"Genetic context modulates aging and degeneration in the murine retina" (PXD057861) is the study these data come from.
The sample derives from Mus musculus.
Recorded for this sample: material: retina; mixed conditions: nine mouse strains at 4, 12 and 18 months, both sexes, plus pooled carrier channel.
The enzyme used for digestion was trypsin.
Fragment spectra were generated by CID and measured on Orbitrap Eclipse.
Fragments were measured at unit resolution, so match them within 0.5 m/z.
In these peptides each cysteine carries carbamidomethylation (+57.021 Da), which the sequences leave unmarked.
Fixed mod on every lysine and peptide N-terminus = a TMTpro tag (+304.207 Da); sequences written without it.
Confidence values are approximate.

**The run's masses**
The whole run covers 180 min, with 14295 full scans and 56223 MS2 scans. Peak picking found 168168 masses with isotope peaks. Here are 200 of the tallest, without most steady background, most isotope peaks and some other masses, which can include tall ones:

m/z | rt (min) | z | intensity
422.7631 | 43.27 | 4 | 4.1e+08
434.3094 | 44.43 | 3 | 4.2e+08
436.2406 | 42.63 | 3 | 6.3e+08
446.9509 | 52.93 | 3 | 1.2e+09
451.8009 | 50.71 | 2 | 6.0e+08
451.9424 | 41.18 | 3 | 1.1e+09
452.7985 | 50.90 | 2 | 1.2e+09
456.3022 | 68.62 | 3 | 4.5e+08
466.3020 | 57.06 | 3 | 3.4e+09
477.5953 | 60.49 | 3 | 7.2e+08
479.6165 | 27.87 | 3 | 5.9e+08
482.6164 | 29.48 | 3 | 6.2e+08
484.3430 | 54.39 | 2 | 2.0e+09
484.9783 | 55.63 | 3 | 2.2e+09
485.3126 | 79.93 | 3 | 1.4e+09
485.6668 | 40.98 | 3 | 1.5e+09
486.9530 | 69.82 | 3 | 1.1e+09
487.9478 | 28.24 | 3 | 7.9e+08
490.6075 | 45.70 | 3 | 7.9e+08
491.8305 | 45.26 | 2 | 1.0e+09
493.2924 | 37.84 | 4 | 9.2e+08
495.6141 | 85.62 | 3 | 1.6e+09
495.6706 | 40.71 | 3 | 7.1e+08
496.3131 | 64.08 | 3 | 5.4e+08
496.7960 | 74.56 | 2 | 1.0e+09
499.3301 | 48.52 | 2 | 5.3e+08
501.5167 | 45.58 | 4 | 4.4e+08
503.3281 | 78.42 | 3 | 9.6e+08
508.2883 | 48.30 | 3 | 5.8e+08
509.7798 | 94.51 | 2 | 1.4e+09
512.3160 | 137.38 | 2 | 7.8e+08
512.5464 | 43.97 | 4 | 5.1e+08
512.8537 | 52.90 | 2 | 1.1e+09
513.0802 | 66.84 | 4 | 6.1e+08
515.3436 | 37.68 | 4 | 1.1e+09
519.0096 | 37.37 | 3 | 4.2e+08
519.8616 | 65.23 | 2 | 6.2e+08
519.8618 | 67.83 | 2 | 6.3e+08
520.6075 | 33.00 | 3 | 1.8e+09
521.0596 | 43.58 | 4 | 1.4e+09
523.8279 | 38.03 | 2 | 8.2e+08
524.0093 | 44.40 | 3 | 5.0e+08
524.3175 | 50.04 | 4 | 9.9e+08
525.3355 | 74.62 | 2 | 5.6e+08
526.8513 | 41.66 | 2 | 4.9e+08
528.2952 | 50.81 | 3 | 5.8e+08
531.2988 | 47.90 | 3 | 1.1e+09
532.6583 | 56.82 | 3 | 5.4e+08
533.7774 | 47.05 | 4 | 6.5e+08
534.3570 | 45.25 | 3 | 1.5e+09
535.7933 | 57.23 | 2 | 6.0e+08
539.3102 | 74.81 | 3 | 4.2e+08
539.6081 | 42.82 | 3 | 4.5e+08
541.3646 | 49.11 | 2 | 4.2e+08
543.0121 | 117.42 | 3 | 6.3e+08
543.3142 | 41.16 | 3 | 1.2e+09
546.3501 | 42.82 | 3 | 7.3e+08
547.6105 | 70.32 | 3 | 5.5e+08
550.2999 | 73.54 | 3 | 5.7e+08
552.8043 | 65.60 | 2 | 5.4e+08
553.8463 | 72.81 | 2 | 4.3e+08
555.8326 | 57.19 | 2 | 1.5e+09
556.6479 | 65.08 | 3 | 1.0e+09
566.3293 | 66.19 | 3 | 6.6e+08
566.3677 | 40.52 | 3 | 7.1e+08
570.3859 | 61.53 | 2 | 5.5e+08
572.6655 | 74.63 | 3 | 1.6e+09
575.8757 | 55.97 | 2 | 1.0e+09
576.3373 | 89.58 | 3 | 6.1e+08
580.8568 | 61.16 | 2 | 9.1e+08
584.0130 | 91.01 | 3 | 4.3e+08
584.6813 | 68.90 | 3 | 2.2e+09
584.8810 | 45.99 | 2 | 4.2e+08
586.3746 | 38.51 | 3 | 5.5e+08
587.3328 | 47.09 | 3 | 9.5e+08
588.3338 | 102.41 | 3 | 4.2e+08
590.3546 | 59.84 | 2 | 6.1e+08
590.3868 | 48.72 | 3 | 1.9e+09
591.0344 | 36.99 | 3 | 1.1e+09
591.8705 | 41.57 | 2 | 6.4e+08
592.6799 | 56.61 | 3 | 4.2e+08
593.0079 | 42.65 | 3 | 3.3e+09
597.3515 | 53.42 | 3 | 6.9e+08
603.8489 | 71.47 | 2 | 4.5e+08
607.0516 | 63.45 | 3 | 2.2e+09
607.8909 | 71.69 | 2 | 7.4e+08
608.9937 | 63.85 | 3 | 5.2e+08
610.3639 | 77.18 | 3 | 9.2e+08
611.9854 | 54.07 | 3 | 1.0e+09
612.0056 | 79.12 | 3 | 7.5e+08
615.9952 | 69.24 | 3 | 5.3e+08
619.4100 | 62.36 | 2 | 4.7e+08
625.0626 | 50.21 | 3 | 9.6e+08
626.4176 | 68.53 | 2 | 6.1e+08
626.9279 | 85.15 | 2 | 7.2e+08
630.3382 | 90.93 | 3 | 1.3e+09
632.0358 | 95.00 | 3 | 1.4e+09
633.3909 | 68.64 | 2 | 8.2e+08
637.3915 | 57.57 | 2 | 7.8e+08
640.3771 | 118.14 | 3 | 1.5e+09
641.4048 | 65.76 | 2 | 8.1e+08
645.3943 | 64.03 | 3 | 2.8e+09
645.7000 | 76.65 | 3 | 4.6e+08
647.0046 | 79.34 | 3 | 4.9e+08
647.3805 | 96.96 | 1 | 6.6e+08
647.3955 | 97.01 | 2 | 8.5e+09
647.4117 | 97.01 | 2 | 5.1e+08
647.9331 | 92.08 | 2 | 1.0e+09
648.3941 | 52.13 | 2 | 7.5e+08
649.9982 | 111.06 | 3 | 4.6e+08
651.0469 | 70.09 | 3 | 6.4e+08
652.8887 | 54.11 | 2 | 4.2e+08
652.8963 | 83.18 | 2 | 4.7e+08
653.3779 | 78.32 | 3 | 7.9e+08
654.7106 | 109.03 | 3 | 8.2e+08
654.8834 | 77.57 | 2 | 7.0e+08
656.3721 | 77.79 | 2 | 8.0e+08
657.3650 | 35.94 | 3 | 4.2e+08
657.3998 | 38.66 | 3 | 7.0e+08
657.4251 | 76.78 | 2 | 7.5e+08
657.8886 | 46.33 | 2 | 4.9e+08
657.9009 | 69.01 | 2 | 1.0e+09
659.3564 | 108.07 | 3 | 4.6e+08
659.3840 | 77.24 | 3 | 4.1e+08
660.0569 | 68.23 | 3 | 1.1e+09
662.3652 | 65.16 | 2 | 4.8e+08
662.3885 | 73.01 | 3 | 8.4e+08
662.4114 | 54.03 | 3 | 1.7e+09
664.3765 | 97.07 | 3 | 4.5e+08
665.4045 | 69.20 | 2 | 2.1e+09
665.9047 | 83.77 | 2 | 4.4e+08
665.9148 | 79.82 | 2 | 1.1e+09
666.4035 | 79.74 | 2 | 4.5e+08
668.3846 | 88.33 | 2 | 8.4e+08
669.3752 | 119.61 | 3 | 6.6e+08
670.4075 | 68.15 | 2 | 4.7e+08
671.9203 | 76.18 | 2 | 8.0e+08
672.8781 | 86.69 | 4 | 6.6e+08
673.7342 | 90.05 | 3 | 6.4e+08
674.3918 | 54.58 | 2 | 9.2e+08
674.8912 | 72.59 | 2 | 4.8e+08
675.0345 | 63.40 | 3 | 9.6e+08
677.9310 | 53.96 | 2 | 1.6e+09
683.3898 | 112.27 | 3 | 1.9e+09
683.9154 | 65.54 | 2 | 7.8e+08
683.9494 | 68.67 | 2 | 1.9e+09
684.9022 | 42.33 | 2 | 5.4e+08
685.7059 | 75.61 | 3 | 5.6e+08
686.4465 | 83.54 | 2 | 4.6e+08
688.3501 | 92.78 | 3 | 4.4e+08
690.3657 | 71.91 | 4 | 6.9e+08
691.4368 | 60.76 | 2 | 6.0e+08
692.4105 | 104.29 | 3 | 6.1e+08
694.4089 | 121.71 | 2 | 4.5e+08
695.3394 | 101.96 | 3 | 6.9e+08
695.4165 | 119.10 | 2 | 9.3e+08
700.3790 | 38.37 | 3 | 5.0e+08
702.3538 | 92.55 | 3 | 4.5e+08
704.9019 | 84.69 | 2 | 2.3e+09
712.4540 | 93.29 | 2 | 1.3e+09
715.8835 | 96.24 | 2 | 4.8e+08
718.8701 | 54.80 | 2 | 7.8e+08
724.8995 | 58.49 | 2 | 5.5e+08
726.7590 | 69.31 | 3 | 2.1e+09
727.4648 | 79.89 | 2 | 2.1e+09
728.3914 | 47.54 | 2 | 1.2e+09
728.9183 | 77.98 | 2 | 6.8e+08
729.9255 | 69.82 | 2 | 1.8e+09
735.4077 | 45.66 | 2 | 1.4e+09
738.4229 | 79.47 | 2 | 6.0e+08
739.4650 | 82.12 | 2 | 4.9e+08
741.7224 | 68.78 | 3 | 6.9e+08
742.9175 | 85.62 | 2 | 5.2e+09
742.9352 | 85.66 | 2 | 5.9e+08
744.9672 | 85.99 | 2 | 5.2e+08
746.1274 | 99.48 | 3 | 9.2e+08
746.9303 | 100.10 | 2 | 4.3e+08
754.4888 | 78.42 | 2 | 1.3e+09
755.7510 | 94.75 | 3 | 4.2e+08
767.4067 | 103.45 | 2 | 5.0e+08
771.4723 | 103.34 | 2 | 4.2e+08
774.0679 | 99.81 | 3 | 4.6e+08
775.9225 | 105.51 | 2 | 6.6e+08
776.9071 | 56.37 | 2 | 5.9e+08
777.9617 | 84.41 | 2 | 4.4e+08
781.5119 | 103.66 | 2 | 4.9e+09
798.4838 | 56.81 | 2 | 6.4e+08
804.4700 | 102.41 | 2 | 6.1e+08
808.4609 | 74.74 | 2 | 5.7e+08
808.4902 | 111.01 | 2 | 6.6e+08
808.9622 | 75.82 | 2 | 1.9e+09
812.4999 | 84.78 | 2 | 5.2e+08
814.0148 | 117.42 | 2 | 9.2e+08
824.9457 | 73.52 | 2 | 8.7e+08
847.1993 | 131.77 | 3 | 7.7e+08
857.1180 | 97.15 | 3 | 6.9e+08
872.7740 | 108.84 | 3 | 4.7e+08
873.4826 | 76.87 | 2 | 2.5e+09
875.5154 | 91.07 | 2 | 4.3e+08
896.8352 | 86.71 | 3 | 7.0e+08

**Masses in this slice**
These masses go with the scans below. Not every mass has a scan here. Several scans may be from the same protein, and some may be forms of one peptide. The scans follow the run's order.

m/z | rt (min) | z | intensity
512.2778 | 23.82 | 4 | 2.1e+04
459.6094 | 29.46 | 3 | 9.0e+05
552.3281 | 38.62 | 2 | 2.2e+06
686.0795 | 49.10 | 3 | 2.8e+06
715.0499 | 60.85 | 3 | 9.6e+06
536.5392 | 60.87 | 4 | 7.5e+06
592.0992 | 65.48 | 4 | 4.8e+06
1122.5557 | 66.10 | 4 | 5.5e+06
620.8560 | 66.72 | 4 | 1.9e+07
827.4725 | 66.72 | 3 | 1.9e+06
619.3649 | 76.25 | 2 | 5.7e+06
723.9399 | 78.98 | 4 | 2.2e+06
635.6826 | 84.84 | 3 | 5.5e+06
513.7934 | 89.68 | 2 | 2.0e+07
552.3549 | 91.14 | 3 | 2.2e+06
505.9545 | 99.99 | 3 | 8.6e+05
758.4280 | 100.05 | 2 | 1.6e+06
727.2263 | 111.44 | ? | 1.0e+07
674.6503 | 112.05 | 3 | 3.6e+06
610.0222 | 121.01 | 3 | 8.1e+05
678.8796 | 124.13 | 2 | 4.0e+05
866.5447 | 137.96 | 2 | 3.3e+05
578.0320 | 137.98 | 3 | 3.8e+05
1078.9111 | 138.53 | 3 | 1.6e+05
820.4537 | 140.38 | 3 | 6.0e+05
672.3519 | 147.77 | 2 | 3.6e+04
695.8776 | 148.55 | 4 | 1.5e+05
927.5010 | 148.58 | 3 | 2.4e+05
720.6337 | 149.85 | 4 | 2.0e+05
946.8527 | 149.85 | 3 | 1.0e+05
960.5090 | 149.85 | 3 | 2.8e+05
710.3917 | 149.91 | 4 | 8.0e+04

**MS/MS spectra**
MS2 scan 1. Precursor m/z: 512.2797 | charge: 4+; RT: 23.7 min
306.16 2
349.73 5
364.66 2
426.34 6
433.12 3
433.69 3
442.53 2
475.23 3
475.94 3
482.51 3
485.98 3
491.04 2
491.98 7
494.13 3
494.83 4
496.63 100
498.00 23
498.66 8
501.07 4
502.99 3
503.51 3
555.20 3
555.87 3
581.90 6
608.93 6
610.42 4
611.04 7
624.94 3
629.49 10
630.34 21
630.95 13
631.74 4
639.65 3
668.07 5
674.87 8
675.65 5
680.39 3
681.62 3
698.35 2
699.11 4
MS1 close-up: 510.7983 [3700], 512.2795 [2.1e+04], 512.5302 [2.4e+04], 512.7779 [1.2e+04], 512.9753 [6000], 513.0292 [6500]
Possible identities:
- QKEPAGESGQHNR | almost certain
Peak annotations: 498.00 b3++; 674.87 b7++; 426.34 y3; 698.35 y6

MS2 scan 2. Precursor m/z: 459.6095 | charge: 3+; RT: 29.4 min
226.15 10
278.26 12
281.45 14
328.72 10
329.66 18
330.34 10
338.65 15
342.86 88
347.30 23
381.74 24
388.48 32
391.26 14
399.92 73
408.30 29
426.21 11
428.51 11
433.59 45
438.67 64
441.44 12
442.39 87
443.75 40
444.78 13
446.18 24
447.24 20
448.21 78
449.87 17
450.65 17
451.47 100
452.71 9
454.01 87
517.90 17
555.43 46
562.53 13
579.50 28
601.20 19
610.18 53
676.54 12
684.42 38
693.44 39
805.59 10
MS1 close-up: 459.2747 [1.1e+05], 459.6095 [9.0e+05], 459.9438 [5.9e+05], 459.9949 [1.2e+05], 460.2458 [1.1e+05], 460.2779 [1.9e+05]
Possible identities:
- HIENGAK | about even
- PAPNNQK | about even
The fragments do not clearly separate these candidates.
Peak annotations (first sequence): 451.47 y1; 342.86 b3++; 442.39 b1; 454.01 prec-H2O+++; 399.92 b4++; 555.43 b2; 693.44 y4; 684.42 b3; 579.50 y3; 347.30 y4++; 278.26 b2++; 428.51 b5++

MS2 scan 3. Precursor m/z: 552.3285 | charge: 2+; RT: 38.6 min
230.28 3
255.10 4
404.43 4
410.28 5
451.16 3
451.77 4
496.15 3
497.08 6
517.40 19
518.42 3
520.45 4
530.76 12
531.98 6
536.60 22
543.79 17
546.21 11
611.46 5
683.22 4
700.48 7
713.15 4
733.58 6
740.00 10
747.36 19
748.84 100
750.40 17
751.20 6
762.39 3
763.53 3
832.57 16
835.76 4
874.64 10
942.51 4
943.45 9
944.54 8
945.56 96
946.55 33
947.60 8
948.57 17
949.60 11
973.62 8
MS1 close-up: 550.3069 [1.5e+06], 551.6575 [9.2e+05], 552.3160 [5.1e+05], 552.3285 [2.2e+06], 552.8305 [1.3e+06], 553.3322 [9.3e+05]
Possible identities:
- VNTNVPR | about even
Peak annotations: 832.57 b5; 700.48 y6; 733.58 b4; 255.10 y2-NH3; 404.43 b1

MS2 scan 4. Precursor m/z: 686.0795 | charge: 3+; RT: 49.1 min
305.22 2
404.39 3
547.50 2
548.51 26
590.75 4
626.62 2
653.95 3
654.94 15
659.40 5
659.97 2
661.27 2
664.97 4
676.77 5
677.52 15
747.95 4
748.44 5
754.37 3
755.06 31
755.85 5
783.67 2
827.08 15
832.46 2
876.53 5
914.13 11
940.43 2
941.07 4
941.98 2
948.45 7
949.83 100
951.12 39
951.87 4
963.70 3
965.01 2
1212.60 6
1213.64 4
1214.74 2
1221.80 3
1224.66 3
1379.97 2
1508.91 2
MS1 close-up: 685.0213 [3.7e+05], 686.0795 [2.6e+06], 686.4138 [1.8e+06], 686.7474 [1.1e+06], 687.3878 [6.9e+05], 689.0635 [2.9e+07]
Possible identities:
- VSADGAAKAEPK | almost certain
Peak annotations: 755.06 b10++; 548.51 y2; 654.94 b8++; 677.52 y3 or b4; 827.08 y11++; 876.53 b7; 747.95 y9++; 404.39 b1; 626.62 y6++; 783.67 y10++; 1508.91 b10

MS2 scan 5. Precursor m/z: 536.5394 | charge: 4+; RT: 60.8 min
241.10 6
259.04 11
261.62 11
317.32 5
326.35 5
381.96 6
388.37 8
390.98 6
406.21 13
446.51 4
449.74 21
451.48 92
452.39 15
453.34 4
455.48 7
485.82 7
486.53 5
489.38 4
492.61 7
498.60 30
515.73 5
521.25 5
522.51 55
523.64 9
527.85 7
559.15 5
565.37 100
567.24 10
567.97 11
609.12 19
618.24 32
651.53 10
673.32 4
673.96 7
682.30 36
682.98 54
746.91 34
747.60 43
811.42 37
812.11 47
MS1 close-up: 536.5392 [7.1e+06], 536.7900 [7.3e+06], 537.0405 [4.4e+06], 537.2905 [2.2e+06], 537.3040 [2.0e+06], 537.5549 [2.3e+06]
Possible identities:
- HLVGVCYTEEEAK | almost certain
Peak annotations: 451.48 y1; 522.51 y2; 811.42 b11++; 682.30 b9++; 746.91 b10++; 618.24 b8++; 609.12 b8-H2O++; 452.39 y1 isotope; 406.21 b5++; 651.53 y3; 567.24 b7++; 523.64 y2 isotope; 485.82 b6++; 455.48 y5++; 390.98 y4++; 326.35 y3++

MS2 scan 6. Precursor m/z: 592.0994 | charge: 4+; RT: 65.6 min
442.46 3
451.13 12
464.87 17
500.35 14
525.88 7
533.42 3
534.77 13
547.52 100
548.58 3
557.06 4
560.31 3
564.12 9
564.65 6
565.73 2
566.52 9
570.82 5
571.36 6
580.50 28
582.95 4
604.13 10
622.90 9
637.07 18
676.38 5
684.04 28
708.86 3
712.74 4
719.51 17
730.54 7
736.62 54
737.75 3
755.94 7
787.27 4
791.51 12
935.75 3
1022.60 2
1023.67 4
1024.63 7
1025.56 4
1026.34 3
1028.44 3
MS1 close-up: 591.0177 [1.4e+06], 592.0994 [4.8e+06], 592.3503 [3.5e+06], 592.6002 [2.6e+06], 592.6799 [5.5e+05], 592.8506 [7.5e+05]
Possible identities:
- LEEDHACIPIKK | almost certain
Peak annotations: 547.52 b2 or y4++; 684.04 y6++; 580.50 b7++; 637.07 b8++; 464.87 b5++; 719.51 y7++; 500.35 b6++; 791.51 b4; 451.13 y1; 604.13 y5++; 564.12 y9+++; 676.38 b3; 442.46 y2++

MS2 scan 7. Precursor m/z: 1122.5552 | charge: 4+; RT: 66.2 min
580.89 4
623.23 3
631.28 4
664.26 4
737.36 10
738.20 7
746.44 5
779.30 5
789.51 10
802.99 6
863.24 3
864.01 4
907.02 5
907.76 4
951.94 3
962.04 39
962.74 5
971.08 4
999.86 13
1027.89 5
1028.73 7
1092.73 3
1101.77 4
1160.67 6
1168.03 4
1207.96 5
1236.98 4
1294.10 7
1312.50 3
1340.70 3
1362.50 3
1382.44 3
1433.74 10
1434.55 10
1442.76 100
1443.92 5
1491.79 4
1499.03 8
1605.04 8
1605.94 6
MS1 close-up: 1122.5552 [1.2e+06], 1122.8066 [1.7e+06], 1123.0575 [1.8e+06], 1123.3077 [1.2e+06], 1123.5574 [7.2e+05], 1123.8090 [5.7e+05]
Possible identities:
- QADVADQQTTELPAEN(deam)GETENQSPASEEEKEAK | more likely than not
- QADVADQQTTELPAENGETEN(deam)QSPASEEEKEAK | less likely
These differ only in where the modification sits.
Peak annotations (first sequence): 962.04 y21+++; 999.86 y22+++ or b16-H2O++; 789.51 b5; 1605.04 b12 or y24-H2O++; 1499.03 y22++; 1160.67 b8; 907.02 y11++; 971.08 y12++; 1491.79 b11; 1092.73 y14++

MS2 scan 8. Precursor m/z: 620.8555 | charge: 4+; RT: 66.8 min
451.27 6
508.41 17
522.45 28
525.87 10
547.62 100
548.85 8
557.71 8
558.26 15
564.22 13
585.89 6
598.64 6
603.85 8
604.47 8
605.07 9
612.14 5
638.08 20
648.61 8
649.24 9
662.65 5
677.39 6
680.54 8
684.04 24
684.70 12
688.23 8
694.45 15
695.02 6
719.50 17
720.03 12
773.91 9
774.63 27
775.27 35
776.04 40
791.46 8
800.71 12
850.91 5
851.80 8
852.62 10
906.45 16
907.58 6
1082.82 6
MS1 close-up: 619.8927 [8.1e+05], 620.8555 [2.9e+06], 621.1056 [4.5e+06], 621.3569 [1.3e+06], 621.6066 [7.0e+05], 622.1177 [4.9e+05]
Against scan 6, the neutral mass is about 115.02 Da heavier. Shared peaks include scan 6's y1, y5++, y6++, y7++ and y9+++. Shifted by that mass, divided by the ion's charge: that scan's b3 to 791.46 (b4 here), b4 to 906.45 (b5 here), b5++ to 522.45 (b6++ here), b6++ to 557.71 (b7++ here), b7++ to 638.08 (b8++ here).
Possible identities:
- DLEEDHACIPIKK | almost certain
Peak annotations: 547.62 y4++; 522.45 b6++; 684.04 y6++; 638.08 b8++; 719.50 y7++; 906.45 b5; 694.45 b9++; 564.22 y9+++; 525.87 y8+++; 603.85 y5++; 791.46 b4; 557.71 b7++; 451.27 y1; 907.58 b5 isotope

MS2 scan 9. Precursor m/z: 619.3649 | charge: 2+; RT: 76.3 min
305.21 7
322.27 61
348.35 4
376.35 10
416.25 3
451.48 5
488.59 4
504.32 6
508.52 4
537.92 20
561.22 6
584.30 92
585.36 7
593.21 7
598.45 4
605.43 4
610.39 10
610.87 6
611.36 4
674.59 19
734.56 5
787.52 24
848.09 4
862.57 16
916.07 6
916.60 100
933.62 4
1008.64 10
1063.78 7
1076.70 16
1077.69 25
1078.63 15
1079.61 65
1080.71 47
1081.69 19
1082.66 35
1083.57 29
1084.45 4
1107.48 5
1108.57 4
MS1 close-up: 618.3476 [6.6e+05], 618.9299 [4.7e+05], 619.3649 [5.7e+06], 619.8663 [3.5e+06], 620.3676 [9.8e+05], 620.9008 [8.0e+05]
Possible identities:
- AQGLIEFR | almost certain
Peak annotations: 916.60 b6; 322.27 y2; 787.52 b5; 674.59 b4; 862.57 y7; 610.39 prec-H2O++; 376.35 b1; 305.21 y2-NH3; 1063.78 b7; 504.32 b2; 451.48 y3; 734.56 y6; 348.35 a1

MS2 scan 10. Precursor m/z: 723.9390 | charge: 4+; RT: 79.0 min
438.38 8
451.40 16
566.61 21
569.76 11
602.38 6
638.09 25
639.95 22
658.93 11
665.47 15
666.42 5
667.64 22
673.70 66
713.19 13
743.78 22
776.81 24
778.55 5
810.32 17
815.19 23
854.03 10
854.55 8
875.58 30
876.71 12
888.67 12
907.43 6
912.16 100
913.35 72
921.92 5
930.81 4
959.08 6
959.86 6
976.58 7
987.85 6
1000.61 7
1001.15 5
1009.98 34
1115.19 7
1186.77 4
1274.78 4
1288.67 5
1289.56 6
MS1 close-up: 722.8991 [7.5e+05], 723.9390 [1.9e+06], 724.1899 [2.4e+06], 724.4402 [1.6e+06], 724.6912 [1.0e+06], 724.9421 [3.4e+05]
Possible identities:
- LRNELQTDKPITPLVDK | almost certain
Peak annotations: 673.70 b12+++; 1009.98 b12++; 875.58 y5; 638.09 b8++; 776.81 b15+++; 815.19 b16+++; 743.78 b14+++; 639.95 b11+++; 810.32 y9++; 451.40 y1; 665.47 y3; 876.71 y5 isotope; 569.76 b9+++; 854.03 b9++; 438.38 y5++; 976.58 y6; 1000.61 b12-H2O++; 959.08 b11++; 778.55 y4; 666.42 y3 isotope; 1274.78 b8; 1186.77 y8

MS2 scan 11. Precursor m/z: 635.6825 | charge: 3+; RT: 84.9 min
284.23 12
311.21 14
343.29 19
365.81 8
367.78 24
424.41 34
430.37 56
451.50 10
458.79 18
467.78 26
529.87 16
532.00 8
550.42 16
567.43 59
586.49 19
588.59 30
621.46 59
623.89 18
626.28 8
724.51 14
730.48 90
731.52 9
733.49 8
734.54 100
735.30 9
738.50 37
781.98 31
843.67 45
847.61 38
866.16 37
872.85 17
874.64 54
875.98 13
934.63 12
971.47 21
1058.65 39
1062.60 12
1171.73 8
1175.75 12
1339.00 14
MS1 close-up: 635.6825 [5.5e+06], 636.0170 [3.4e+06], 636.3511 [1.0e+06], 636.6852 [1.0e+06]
Possible identities:
- NMALLSQLYHSPAR | almost certain
Peak annotations: 734.54 b4; 730.48 y6; 621.46 b3; 567.43 y5; 430.37 y4; 843.67 y7; 1058.65 y9; 847.61 b5; 738.50 b10++; 866.16 b13++; 424.41 b5++; 781.98 b11++; 588.59 b8++; 367.78 b4++; 971.47 y8; 586.49 y10++; 343.29 y3; 550.42 b2; 529.87 y9++; 1339.00 b9; 1175.75 b8; 1062.60 b7; 284.23 y5++; 934.63 b6; 731.52 y6 isotope; 1171.73 y10; 532.00 b7++; 365.81 y6++

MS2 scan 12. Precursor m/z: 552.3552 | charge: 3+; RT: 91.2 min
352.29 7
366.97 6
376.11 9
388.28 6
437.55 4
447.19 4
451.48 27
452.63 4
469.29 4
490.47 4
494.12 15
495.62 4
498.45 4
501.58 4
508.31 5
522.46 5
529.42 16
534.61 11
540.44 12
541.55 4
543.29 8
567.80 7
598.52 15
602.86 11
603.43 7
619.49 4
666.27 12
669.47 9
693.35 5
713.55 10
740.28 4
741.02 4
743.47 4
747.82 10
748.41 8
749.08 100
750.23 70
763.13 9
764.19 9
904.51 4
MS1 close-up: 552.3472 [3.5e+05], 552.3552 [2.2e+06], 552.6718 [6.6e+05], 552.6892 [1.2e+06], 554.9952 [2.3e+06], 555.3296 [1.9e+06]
Possible identities:
- RLEGLLAFK | almost certain
Peak annotations: 451.48 y1; 529.42 b7++; 494.12 b6++; 598.52 y2; 602.86 b8++; 669.47 y3; 352.29 b3++; 437.55 b5++; 452.63 y1 isotope

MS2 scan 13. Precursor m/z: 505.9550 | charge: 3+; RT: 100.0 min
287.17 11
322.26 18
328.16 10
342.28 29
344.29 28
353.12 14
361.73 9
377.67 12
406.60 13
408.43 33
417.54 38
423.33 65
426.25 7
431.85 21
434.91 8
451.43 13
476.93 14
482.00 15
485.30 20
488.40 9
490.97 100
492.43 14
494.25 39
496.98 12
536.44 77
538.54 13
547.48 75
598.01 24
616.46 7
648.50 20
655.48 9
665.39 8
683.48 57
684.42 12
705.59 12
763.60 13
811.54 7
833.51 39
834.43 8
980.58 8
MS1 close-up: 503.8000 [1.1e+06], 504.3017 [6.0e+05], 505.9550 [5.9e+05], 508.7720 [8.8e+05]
Possible identities:
- LETGQFLTFR | almost certain
Peak annotations: 490.97 b6++; 536.44 y4; 547.48 b2 or b7++; 423.33 y3; 683.48 y5; 833.51 b5; 417.54 b5++; 408.43 b5-H2O++; 342.28 y5++; 598.01 b8++; 648.50 b3; 485.30 y8++; 322.26 y2; 482.00 b6-H2O++; 406.60 y6++; 538.54 b7-H2O++; 705.59 b4; 684.42 y5 isotope; 834.43 b5 isotope; 665.39 y5-H2O; 434.91 y7++; 980.58 b6; 811.54 y6

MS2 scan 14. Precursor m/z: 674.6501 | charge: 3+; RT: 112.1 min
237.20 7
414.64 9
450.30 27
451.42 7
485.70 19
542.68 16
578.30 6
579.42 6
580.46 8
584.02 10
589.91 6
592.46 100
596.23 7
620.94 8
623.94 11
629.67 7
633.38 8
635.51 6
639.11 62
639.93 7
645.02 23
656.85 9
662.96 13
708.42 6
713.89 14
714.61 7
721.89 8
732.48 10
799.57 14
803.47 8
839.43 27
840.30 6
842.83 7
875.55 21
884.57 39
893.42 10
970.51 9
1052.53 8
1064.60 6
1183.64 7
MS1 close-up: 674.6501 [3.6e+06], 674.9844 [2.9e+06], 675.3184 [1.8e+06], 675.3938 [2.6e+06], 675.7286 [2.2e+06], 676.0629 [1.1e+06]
Possible identities:
- YDMNAANVGWNGSTFA | highly likely
Peak annotations: 592.46 b8++; 884.57 b14-H2O++; 839.43 y8; 450.30 b5++; 713.89 b10++; 799.57 b12++; 893.42 b14++; 970.51 b6; 620.94 b9++; 1052.53 y10; 842.83 b13++; 596.23 y6; 1183.64 b8; 237.20 y2; 840.30 y8 isotope; 578.30 y6-H2O

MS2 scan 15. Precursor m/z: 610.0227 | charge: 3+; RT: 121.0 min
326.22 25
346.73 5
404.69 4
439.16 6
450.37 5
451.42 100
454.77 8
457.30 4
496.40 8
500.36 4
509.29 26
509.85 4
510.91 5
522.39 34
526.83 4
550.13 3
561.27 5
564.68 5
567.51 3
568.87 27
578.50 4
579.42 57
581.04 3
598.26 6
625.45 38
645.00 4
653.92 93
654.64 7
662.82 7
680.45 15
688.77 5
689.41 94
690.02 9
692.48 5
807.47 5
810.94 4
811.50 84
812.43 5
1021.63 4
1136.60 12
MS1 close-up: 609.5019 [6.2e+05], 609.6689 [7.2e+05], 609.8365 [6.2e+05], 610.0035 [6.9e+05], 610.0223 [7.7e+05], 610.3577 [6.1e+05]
Possible identities:
- DFIMPLDLGAK | almost certain
Peak annotations: 451.42 y1; 689.41 b10++; 653.92 b9++; 811.50 b4; 579.42 y3; 625.45 b8++; 522.39 y2; 568.87 b7++; 509.29 y7++; 680.45 b3; 1136.60 b7; 454.77 b5++; 346.73 y4++; 812.43 b4 isotope; 807.47 y5; 692.48 y4; 1021.63 b6; 645.00 b9-H2O++; 500.36 y7-H2O++

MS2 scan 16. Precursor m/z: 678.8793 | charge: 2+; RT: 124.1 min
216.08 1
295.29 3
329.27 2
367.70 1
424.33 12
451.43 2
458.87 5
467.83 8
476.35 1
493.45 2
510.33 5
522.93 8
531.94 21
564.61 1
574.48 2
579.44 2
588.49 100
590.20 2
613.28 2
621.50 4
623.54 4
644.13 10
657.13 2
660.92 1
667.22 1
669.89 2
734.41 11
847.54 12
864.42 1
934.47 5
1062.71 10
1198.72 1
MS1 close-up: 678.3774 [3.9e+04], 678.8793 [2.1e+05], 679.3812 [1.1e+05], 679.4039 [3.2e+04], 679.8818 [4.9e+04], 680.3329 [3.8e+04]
Relative to scan 11, the neutral mass is about 548.28 Da lighter. The peaks in common include scan 11's b3, b4, b5, b6 and b7. Moved by the same mass: that scan's y7 to 295.29 (y2 here), y9 to 510.33 (y4 here), y10 to 623.54 (y5 here).
Possible identities:
- NMALLSQLY | almost certain
Peak annotations: 847.54 b5; 734.41 b4; 1062.71 b7; 510.33 y4; 934.47 b6; 623.54 y5; 621.50 b3; 295.29 y2; 669.89 prec-H2O++

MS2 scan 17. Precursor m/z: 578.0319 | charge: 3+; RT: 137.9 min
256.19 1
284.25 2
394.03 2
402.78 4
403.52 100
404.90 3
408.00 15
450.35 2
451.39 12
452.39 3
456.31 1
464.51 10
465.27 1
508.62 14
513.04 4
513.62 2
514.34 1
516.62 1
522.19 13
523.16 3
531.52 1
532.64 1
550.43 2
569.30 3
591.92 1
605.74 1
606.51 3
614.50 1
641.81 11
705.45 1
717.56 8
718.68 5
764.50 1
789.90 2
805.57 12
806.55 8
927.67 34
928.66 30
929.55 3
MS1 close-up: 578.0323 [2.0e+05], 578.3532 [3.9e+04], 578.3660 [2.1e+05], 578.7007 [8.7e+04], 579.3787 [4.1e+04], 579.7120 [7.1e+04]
Possible identities:
- LLWPLPWAK | almost certain
Peak annotations: 403.52 y4++; 927.67 b5; 408.00 b4++; 508.62 y6++; 451.39 y1; 805.57 y4; 641.81 b8++; 464.51 b5++; 717.56 b3; 806.55 y4 isotope; 718.68 b3 isotope; 513.04 b6++; 452.39 y1 isotope

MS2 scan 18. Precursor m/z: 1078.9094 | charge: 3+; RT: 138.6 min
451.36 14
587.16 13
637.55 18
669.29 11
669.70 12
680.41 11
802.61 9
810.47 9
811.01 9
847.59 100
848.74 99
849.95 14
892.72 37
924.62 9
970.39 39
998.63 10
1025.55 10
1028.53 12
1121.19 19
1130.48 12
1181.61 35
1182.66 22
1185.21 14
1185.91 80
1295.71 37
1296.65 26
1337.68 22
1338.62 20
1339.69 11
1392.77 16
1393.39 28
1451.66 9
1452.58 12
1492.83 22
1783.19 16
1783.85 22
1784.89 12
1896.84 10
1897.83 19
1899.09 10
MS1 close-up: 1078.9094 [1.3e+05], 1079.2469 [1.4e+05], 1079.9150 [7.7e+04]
Possible identities:
- VFEPFTGVN(deam)PVQYNPYTEPLWK | more likely than not
- VFEPFTGVNPVQYNPYTEPLWK selected as M+1 | less likely
Deamidation and a 13C precursor both add about 1 Da.
Peak annotations (first sequence): 847.59 y4; 1185.91 b18-H2O++; 970.39 y13++; 892.72 b13++; 1181.61 b8; 1337.68 y8; 1492.83 b11; 1783.85 b13; 1182.66 b8 isotope; 1338.62 y8 isotope; 1897.83 b14; 1121.19 b17-H2O++; 637.55 y2; 1392.77 b21++; 451.36 y1; 1130.48 b17++; 669.70 y8++; 1784.89 b13 isotope; 680.41 b3; 1025.55 b6; 811.01 b12++; 1451.66 y9; 924.62 b5

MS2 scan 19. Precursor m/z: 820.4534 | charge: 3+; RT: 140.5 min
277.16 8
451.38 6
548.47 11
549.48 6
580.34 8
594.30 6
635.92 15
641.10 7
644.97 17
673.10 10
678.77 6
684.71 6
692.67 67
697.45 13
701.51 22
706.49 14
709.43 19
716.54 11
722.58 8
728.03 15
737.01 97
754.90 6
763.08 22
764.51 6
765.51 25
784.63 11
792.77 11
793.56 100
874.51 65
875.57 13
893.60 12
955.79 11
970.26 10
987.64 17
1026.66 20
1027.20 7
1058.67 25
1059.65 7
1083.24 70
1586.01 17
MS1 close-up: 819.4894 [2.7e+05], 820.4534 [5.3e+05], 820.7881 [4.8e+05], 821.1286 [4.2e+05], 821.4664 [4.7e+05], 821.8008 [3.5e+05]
Possible identities:
- GPGLGSTQGQTIALPAQGLIEF | highly likely
Peak annotations: 793.56 b14++; 737.01 b13++; 1083.24 b20++; 692.67 b12-H2O++; 874.51 y8; 1058.67 y10; 701.51 b12++; 1026.66 b19++; 644.97 b11++; 987.64 y9; 1586.01 b14 or y15; 635.92 b11-H2O++; 728.03 b13-H2O++; 706.49 y6; 875.57 y8 isotope; 784.63 b14-H2O++ or y15-H2O++; 970.26 b18++; 277.16 y2-H2O; 1059.65 b9

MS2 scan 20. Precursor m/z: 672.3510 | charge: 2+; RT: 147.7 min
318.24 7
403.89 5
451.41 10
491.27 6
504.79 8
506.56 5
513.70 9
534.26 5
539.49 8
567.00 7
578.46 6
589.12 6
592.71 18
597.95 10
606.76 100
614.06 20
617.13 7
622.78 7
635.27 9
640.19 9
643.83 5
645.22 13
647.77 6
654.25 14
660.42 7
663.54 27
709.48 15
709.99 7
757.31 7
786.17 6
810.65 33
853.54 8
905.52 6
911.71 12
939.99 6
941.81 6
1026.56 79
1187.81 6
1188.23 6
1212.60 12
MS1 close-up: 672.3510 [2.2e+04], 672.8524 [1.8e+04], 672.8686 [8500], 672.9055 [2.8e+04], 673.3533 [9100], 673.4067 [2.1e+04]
Possible identities:
- WFATTDWI | almost certain
Peak annotations: 1026.56 b6; 810.65 b4; 663.54 prec-H2O++; 709.48 b3; 911.71 b5; 1212.60 b7; 635.27 y5; 853.54 y7; 318.24 y2; 491.27 b1; 534.26 y4

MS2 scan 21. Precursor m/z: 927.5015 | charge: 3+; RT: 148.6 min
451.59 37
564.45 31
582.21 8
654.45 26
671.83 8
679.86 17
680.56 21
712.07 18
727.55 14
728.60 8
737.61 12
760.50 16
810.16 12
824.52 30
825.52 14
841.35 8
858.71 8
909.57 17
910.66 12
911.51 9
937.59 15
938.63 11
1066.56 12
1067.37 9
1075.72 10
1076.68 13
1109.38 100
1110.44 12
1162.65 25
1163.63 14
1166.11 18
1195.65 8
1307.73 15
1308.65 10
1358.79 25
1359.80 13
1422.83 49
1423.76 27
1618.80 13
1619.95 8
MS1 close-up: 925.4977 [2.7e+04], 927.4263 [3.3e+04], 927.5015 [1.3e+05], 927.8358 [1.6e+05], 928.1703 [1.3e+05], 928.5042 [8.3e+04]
Possible identities:
- MGMSIIEQLDPVSFSNYLK | almost certain
Peak annotations: 1109.38 b17++; 1422.83 b10; 451.59 y1; 564.45 y2; 824.52 b5; 1423.76 b10 isotope; 654.45 b9++; 1358.79 y9; 1162.65 y7; 712.07 b10++; 909.57 a6; 679.86 y9++; 760.50 b11++; 937.59 b6; 1307.73 b9; 825.52 b5 isotope; 1163.63 y7 isotope; 727.55 y3; 1359.80 y9 isotope; 1618.80 b12; 810.16 b12++; 737.61 y10++; 1066.56 b7; 938.63 b6 isotope; 1308.65 b9 isotope; 1075.72 y6; 1067.37 b7 isotope; 1619.95 b12 isotope; 728.60 y3 isotope; 582.21 y7++

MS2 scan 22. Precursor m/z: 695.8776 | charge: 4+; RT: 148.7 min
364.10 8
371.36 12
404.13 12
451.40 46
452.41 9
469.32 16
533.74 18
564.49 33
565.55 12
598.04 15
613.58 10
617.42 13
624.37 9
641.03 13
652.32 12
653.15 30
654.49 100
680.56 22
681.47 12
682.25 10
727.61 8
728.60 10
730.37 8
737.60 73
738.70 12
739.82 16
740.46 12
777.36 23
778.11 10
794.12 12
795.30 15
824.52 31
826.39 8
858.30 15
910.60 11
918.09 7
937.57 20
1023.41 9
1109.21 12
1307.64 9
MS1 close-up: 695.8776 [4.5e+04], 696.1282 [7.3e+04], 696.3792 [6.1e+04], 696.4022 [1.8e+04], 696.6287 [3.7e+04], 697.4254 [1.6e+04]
Same neutral mass as scan 21, at another charge and at about the same time. The peaks in common include scan 21's b6, b9, b9++, b17++, y1, y2, y3 and y10++.
Possible identities:
- MGMSIIEQLDPVSFSNYLK | almost certain
Peak annotations: 654.49 b9++; 737.60 y10++; 451.40 y1; 564.49 y2; 824.52 b5; 937.57 b6; 858.30 y12++; 598.04 b8++; 565.55 y2 isotope; 794.12 y11++; 1109.21 b17++; 910.60 y5-H2O; 728.60 y10-H2O++; 452.41 y1 isotope; 624.37 b3; 1307.64 b9; 727.61 y3; 364.10 y3++; 918.09 b14-H2O++

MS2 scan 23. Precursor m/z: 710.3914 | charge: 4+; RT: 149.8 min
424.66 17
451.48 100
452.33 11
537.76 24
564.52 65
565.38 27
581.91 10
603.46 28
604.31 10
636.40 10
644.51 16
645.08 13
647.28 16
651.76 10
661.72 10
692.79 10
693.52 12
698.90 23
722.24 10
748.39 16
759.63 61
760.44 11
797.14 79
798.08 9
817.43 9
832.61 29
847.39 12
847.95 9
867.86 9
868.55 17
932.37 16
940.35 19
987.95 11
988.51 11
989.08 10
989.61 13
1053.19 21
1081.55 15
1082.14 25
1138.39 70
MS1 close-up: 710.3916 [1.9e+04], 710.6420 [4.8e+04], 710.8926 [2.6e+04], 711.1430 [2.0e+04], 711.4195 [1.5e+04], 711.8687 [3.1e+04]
Possible identities:
- NEAEVINMSEELAQLEGILK | highly likely
Peak annotations: 451.48 y1; 1138.39 b18++; 564.52 y2; 832.61 b12++; 565.38 y2 isotope; 1053.19 b16++; 940.35 y14++; 748.39 b4; 1081.55 b17++; 645.08 y9++; 847.39 b5; 988.51 b15++; 452.33 y1 isotope; 867.86 b13++; 817.43 y12++

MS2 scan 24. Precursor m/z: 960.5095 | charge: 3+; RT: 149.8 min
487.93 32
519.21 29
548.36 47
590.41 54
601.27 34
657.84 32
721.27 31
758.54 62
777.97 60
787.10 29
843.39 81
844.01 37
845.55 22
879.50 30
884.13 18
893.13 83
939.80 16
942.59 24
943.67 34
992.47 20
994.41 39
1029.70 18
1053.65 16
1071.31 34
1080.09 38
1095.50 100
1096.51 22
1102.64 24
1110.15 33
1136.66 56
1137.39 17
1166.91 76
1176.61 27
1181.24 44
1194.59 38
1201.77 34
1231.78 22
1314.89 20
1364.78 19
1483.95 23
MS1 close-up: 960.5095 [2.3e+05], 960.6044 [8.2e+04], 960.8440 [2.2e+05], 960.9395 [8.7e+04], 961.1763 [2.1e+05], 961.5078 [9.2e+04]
Possible identities:
- LTNVLEQVLNSGLVTDGTMATDQR | almost certain
Peak annotations: 1095.50 y10; 893.13 b14++; 843.39 b13++; 777.97 b12-H2O++; 1136.66 b19-H2O++; 590.41 y5; 548.36 y10++; 1181.24 y22++ or b20++; 994.41 y9; 1080.09 b18++; 1194.59 y11; 943.67 b15++; 1201.77 b8; 1071.31 b18-H2O++; 721.27 y6; 879.50 y8; 519.21 y4; 787.10 b12++; 1176.61 y11-H2O; 1102.64 b7; 1096.51 y10 isotope; 845.55 b5; 1231.78 y23++ or b21++; 1314.89 b9; 1364.78 y13; 1029.70 b17++; 884.13 b14-H2O++

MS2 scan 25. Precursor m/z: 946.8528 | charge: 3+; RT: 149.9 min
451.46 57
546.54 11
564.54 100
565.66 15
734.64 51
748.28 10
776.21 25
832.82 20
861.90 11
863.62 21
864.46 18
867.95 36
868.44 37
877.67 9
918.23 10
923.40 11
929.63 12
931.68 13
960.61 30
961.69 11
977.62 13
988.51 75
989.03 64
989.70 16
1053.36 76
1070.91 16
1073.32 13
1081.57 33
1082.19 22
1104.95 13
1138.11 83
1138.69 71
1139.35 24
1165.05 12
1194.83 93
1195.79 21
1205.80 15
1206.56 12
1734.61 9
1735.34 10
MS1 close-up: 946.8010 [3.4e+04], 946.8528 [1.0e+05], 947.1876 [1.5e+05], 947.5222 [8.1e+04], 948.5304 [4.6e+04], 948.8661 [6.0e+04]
The same neutral mass as scan 23, in a different charge state and at about the same time. The peaks in common include scan 23's b12++, b13++, b15++, b16++, b17++, b18++, y1 and y2.
Possible identities:
- NEAEVINMSEELAQLEGILK | highly likely
Peak annotations: 564.54 y2; 1194.83 b19++; 1138.11 b18++; 1053.36 b16++; 988.51 b15++; 451.46 y1; 734.64 y4; 867.95 b13++; 1081.57 b17++; 960.61 b6; 776.21 b11++; 863.62 y5; 832.82 b12++; 565.66 y2 isotope; 1205.80 b8; 1104.95 y7; 546.54 y2-H2O; 961.69 b6 isotope

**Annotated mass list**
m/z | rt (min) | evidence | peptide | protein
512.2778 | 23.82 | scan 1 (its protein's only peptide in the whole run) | QKEPAGESGQHNR | Arhgap24 (rests on one peptide)
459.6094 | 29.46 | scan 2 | HIENGAK (uncertain) | Erbin, if the peptide is right
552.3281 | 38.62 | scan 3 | VNTNVPR (uncertain) | Mif, if the peptide is right
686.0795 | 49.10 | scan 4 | VSADGAAKAEPK | Hmgn1
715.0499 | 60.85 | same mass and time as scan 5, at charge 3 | HLVGVCYTEEEAK | Cyc1
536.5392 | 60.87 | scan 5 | HLVGVCYTEEEAK | Cyc1
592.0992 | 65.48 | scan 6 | LEEDHACIPIKK | Eef2
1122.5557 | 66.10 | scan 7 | QADVADQQTTELPAEN(deam)GETENQSPASEEEKEAK (site uncertain) | Hmgn1
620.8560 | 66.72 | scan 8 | DLEEDHACIPIKK | Eef2
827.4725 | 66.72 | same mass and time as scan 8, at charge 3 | DLEEDHACIPIKK | Eef2
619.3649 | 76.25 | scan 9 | AQGLIEFR | Pura (or a close relative)
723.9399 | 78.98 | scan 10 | LRNELQTDKPITPLVDK | Armt1
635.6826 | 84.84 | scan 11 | NMALLSQLYHSPAR | Elavl1
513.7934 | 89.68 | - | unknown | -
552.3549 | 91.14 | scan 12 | RLEGLLAFK | Auh
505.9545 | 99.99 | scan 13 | LETGQFLTFR | Uba6
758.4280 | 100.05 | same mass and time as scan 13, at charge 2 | LETGQFLTFR | Uba6
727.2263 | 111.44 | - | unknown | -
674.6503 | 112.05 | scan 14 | YDMNAANVGWNGSTFA | Mif
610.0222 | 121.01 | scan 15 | DFIMPLDLGAK | D2hgdh
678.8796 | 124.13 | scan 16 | NMALLSQLY | Elavl1
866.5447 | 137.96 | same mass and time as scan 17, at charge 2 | LLWPLPWAK | Smim40
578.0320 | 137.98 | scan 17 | LLWPLPWAK | Smim40
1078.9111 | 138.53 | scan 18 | VFEPFTGVN(deam)PVQYNPYTEPLWK (uncertain) | Dync2h1
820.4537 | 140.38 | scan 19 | GPGLGSTQGQTIALPAQGLIEF | Pura
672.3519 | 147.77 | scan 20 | WFATTDWI | Prkaca (or a close relative)
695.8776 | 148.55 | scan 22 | MGMSIIEQLDPVSFSNYLK | Memo1
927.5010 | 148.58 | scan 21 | MGMSIIEQLDPVSFSNYLK | Memo1
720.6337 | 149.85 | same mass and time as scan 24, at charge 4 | LTNVLEQVLNSGLVTDGTMATDQR | D2hgdh
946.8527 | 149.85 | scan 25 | NEAEVINMSEELAQLEGILK | Fryl
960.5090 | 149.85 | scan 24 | LTNVLEQVLNSGLVTDGTMATDQR | D2hgdh
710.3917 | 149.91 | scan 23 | NEAEVINMSEELAQLEGILK | Fryl

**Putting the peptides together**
- Scans 4 and 7: 2 peptides of Non-histone chromosomal protein HMG-14 (Hmgn1, P18608). These scans cover residues 6-17 and 62-94 of its 96 residues.
- Scans 6 and 8: 2 peptides of Elongation factor 2 (Eef2, P58252). These scans cover residues 560-572 of its 858 residues.
- Scans 9 and 19: 2 peptides of Transcriptional activator protein Pur-alpha (Pura, P42669). These scans cover residues 176-198 of its 321 residues. 1 of the peptides could also come from a close relative.
- Scans 11 and 16: 2 peptides of ELAV-like protein 1 (Elavl1, P70372). These scans cover residues 192-205 of its 326 residues.
- Scans 15 and 24: 2 peptides of D-2-hydroxyglutarate dehydrogenase, mitochondrial (D2hgdh, Q8CIM3). These scans cover residues 199-209 and 368-391 of its 535 residues.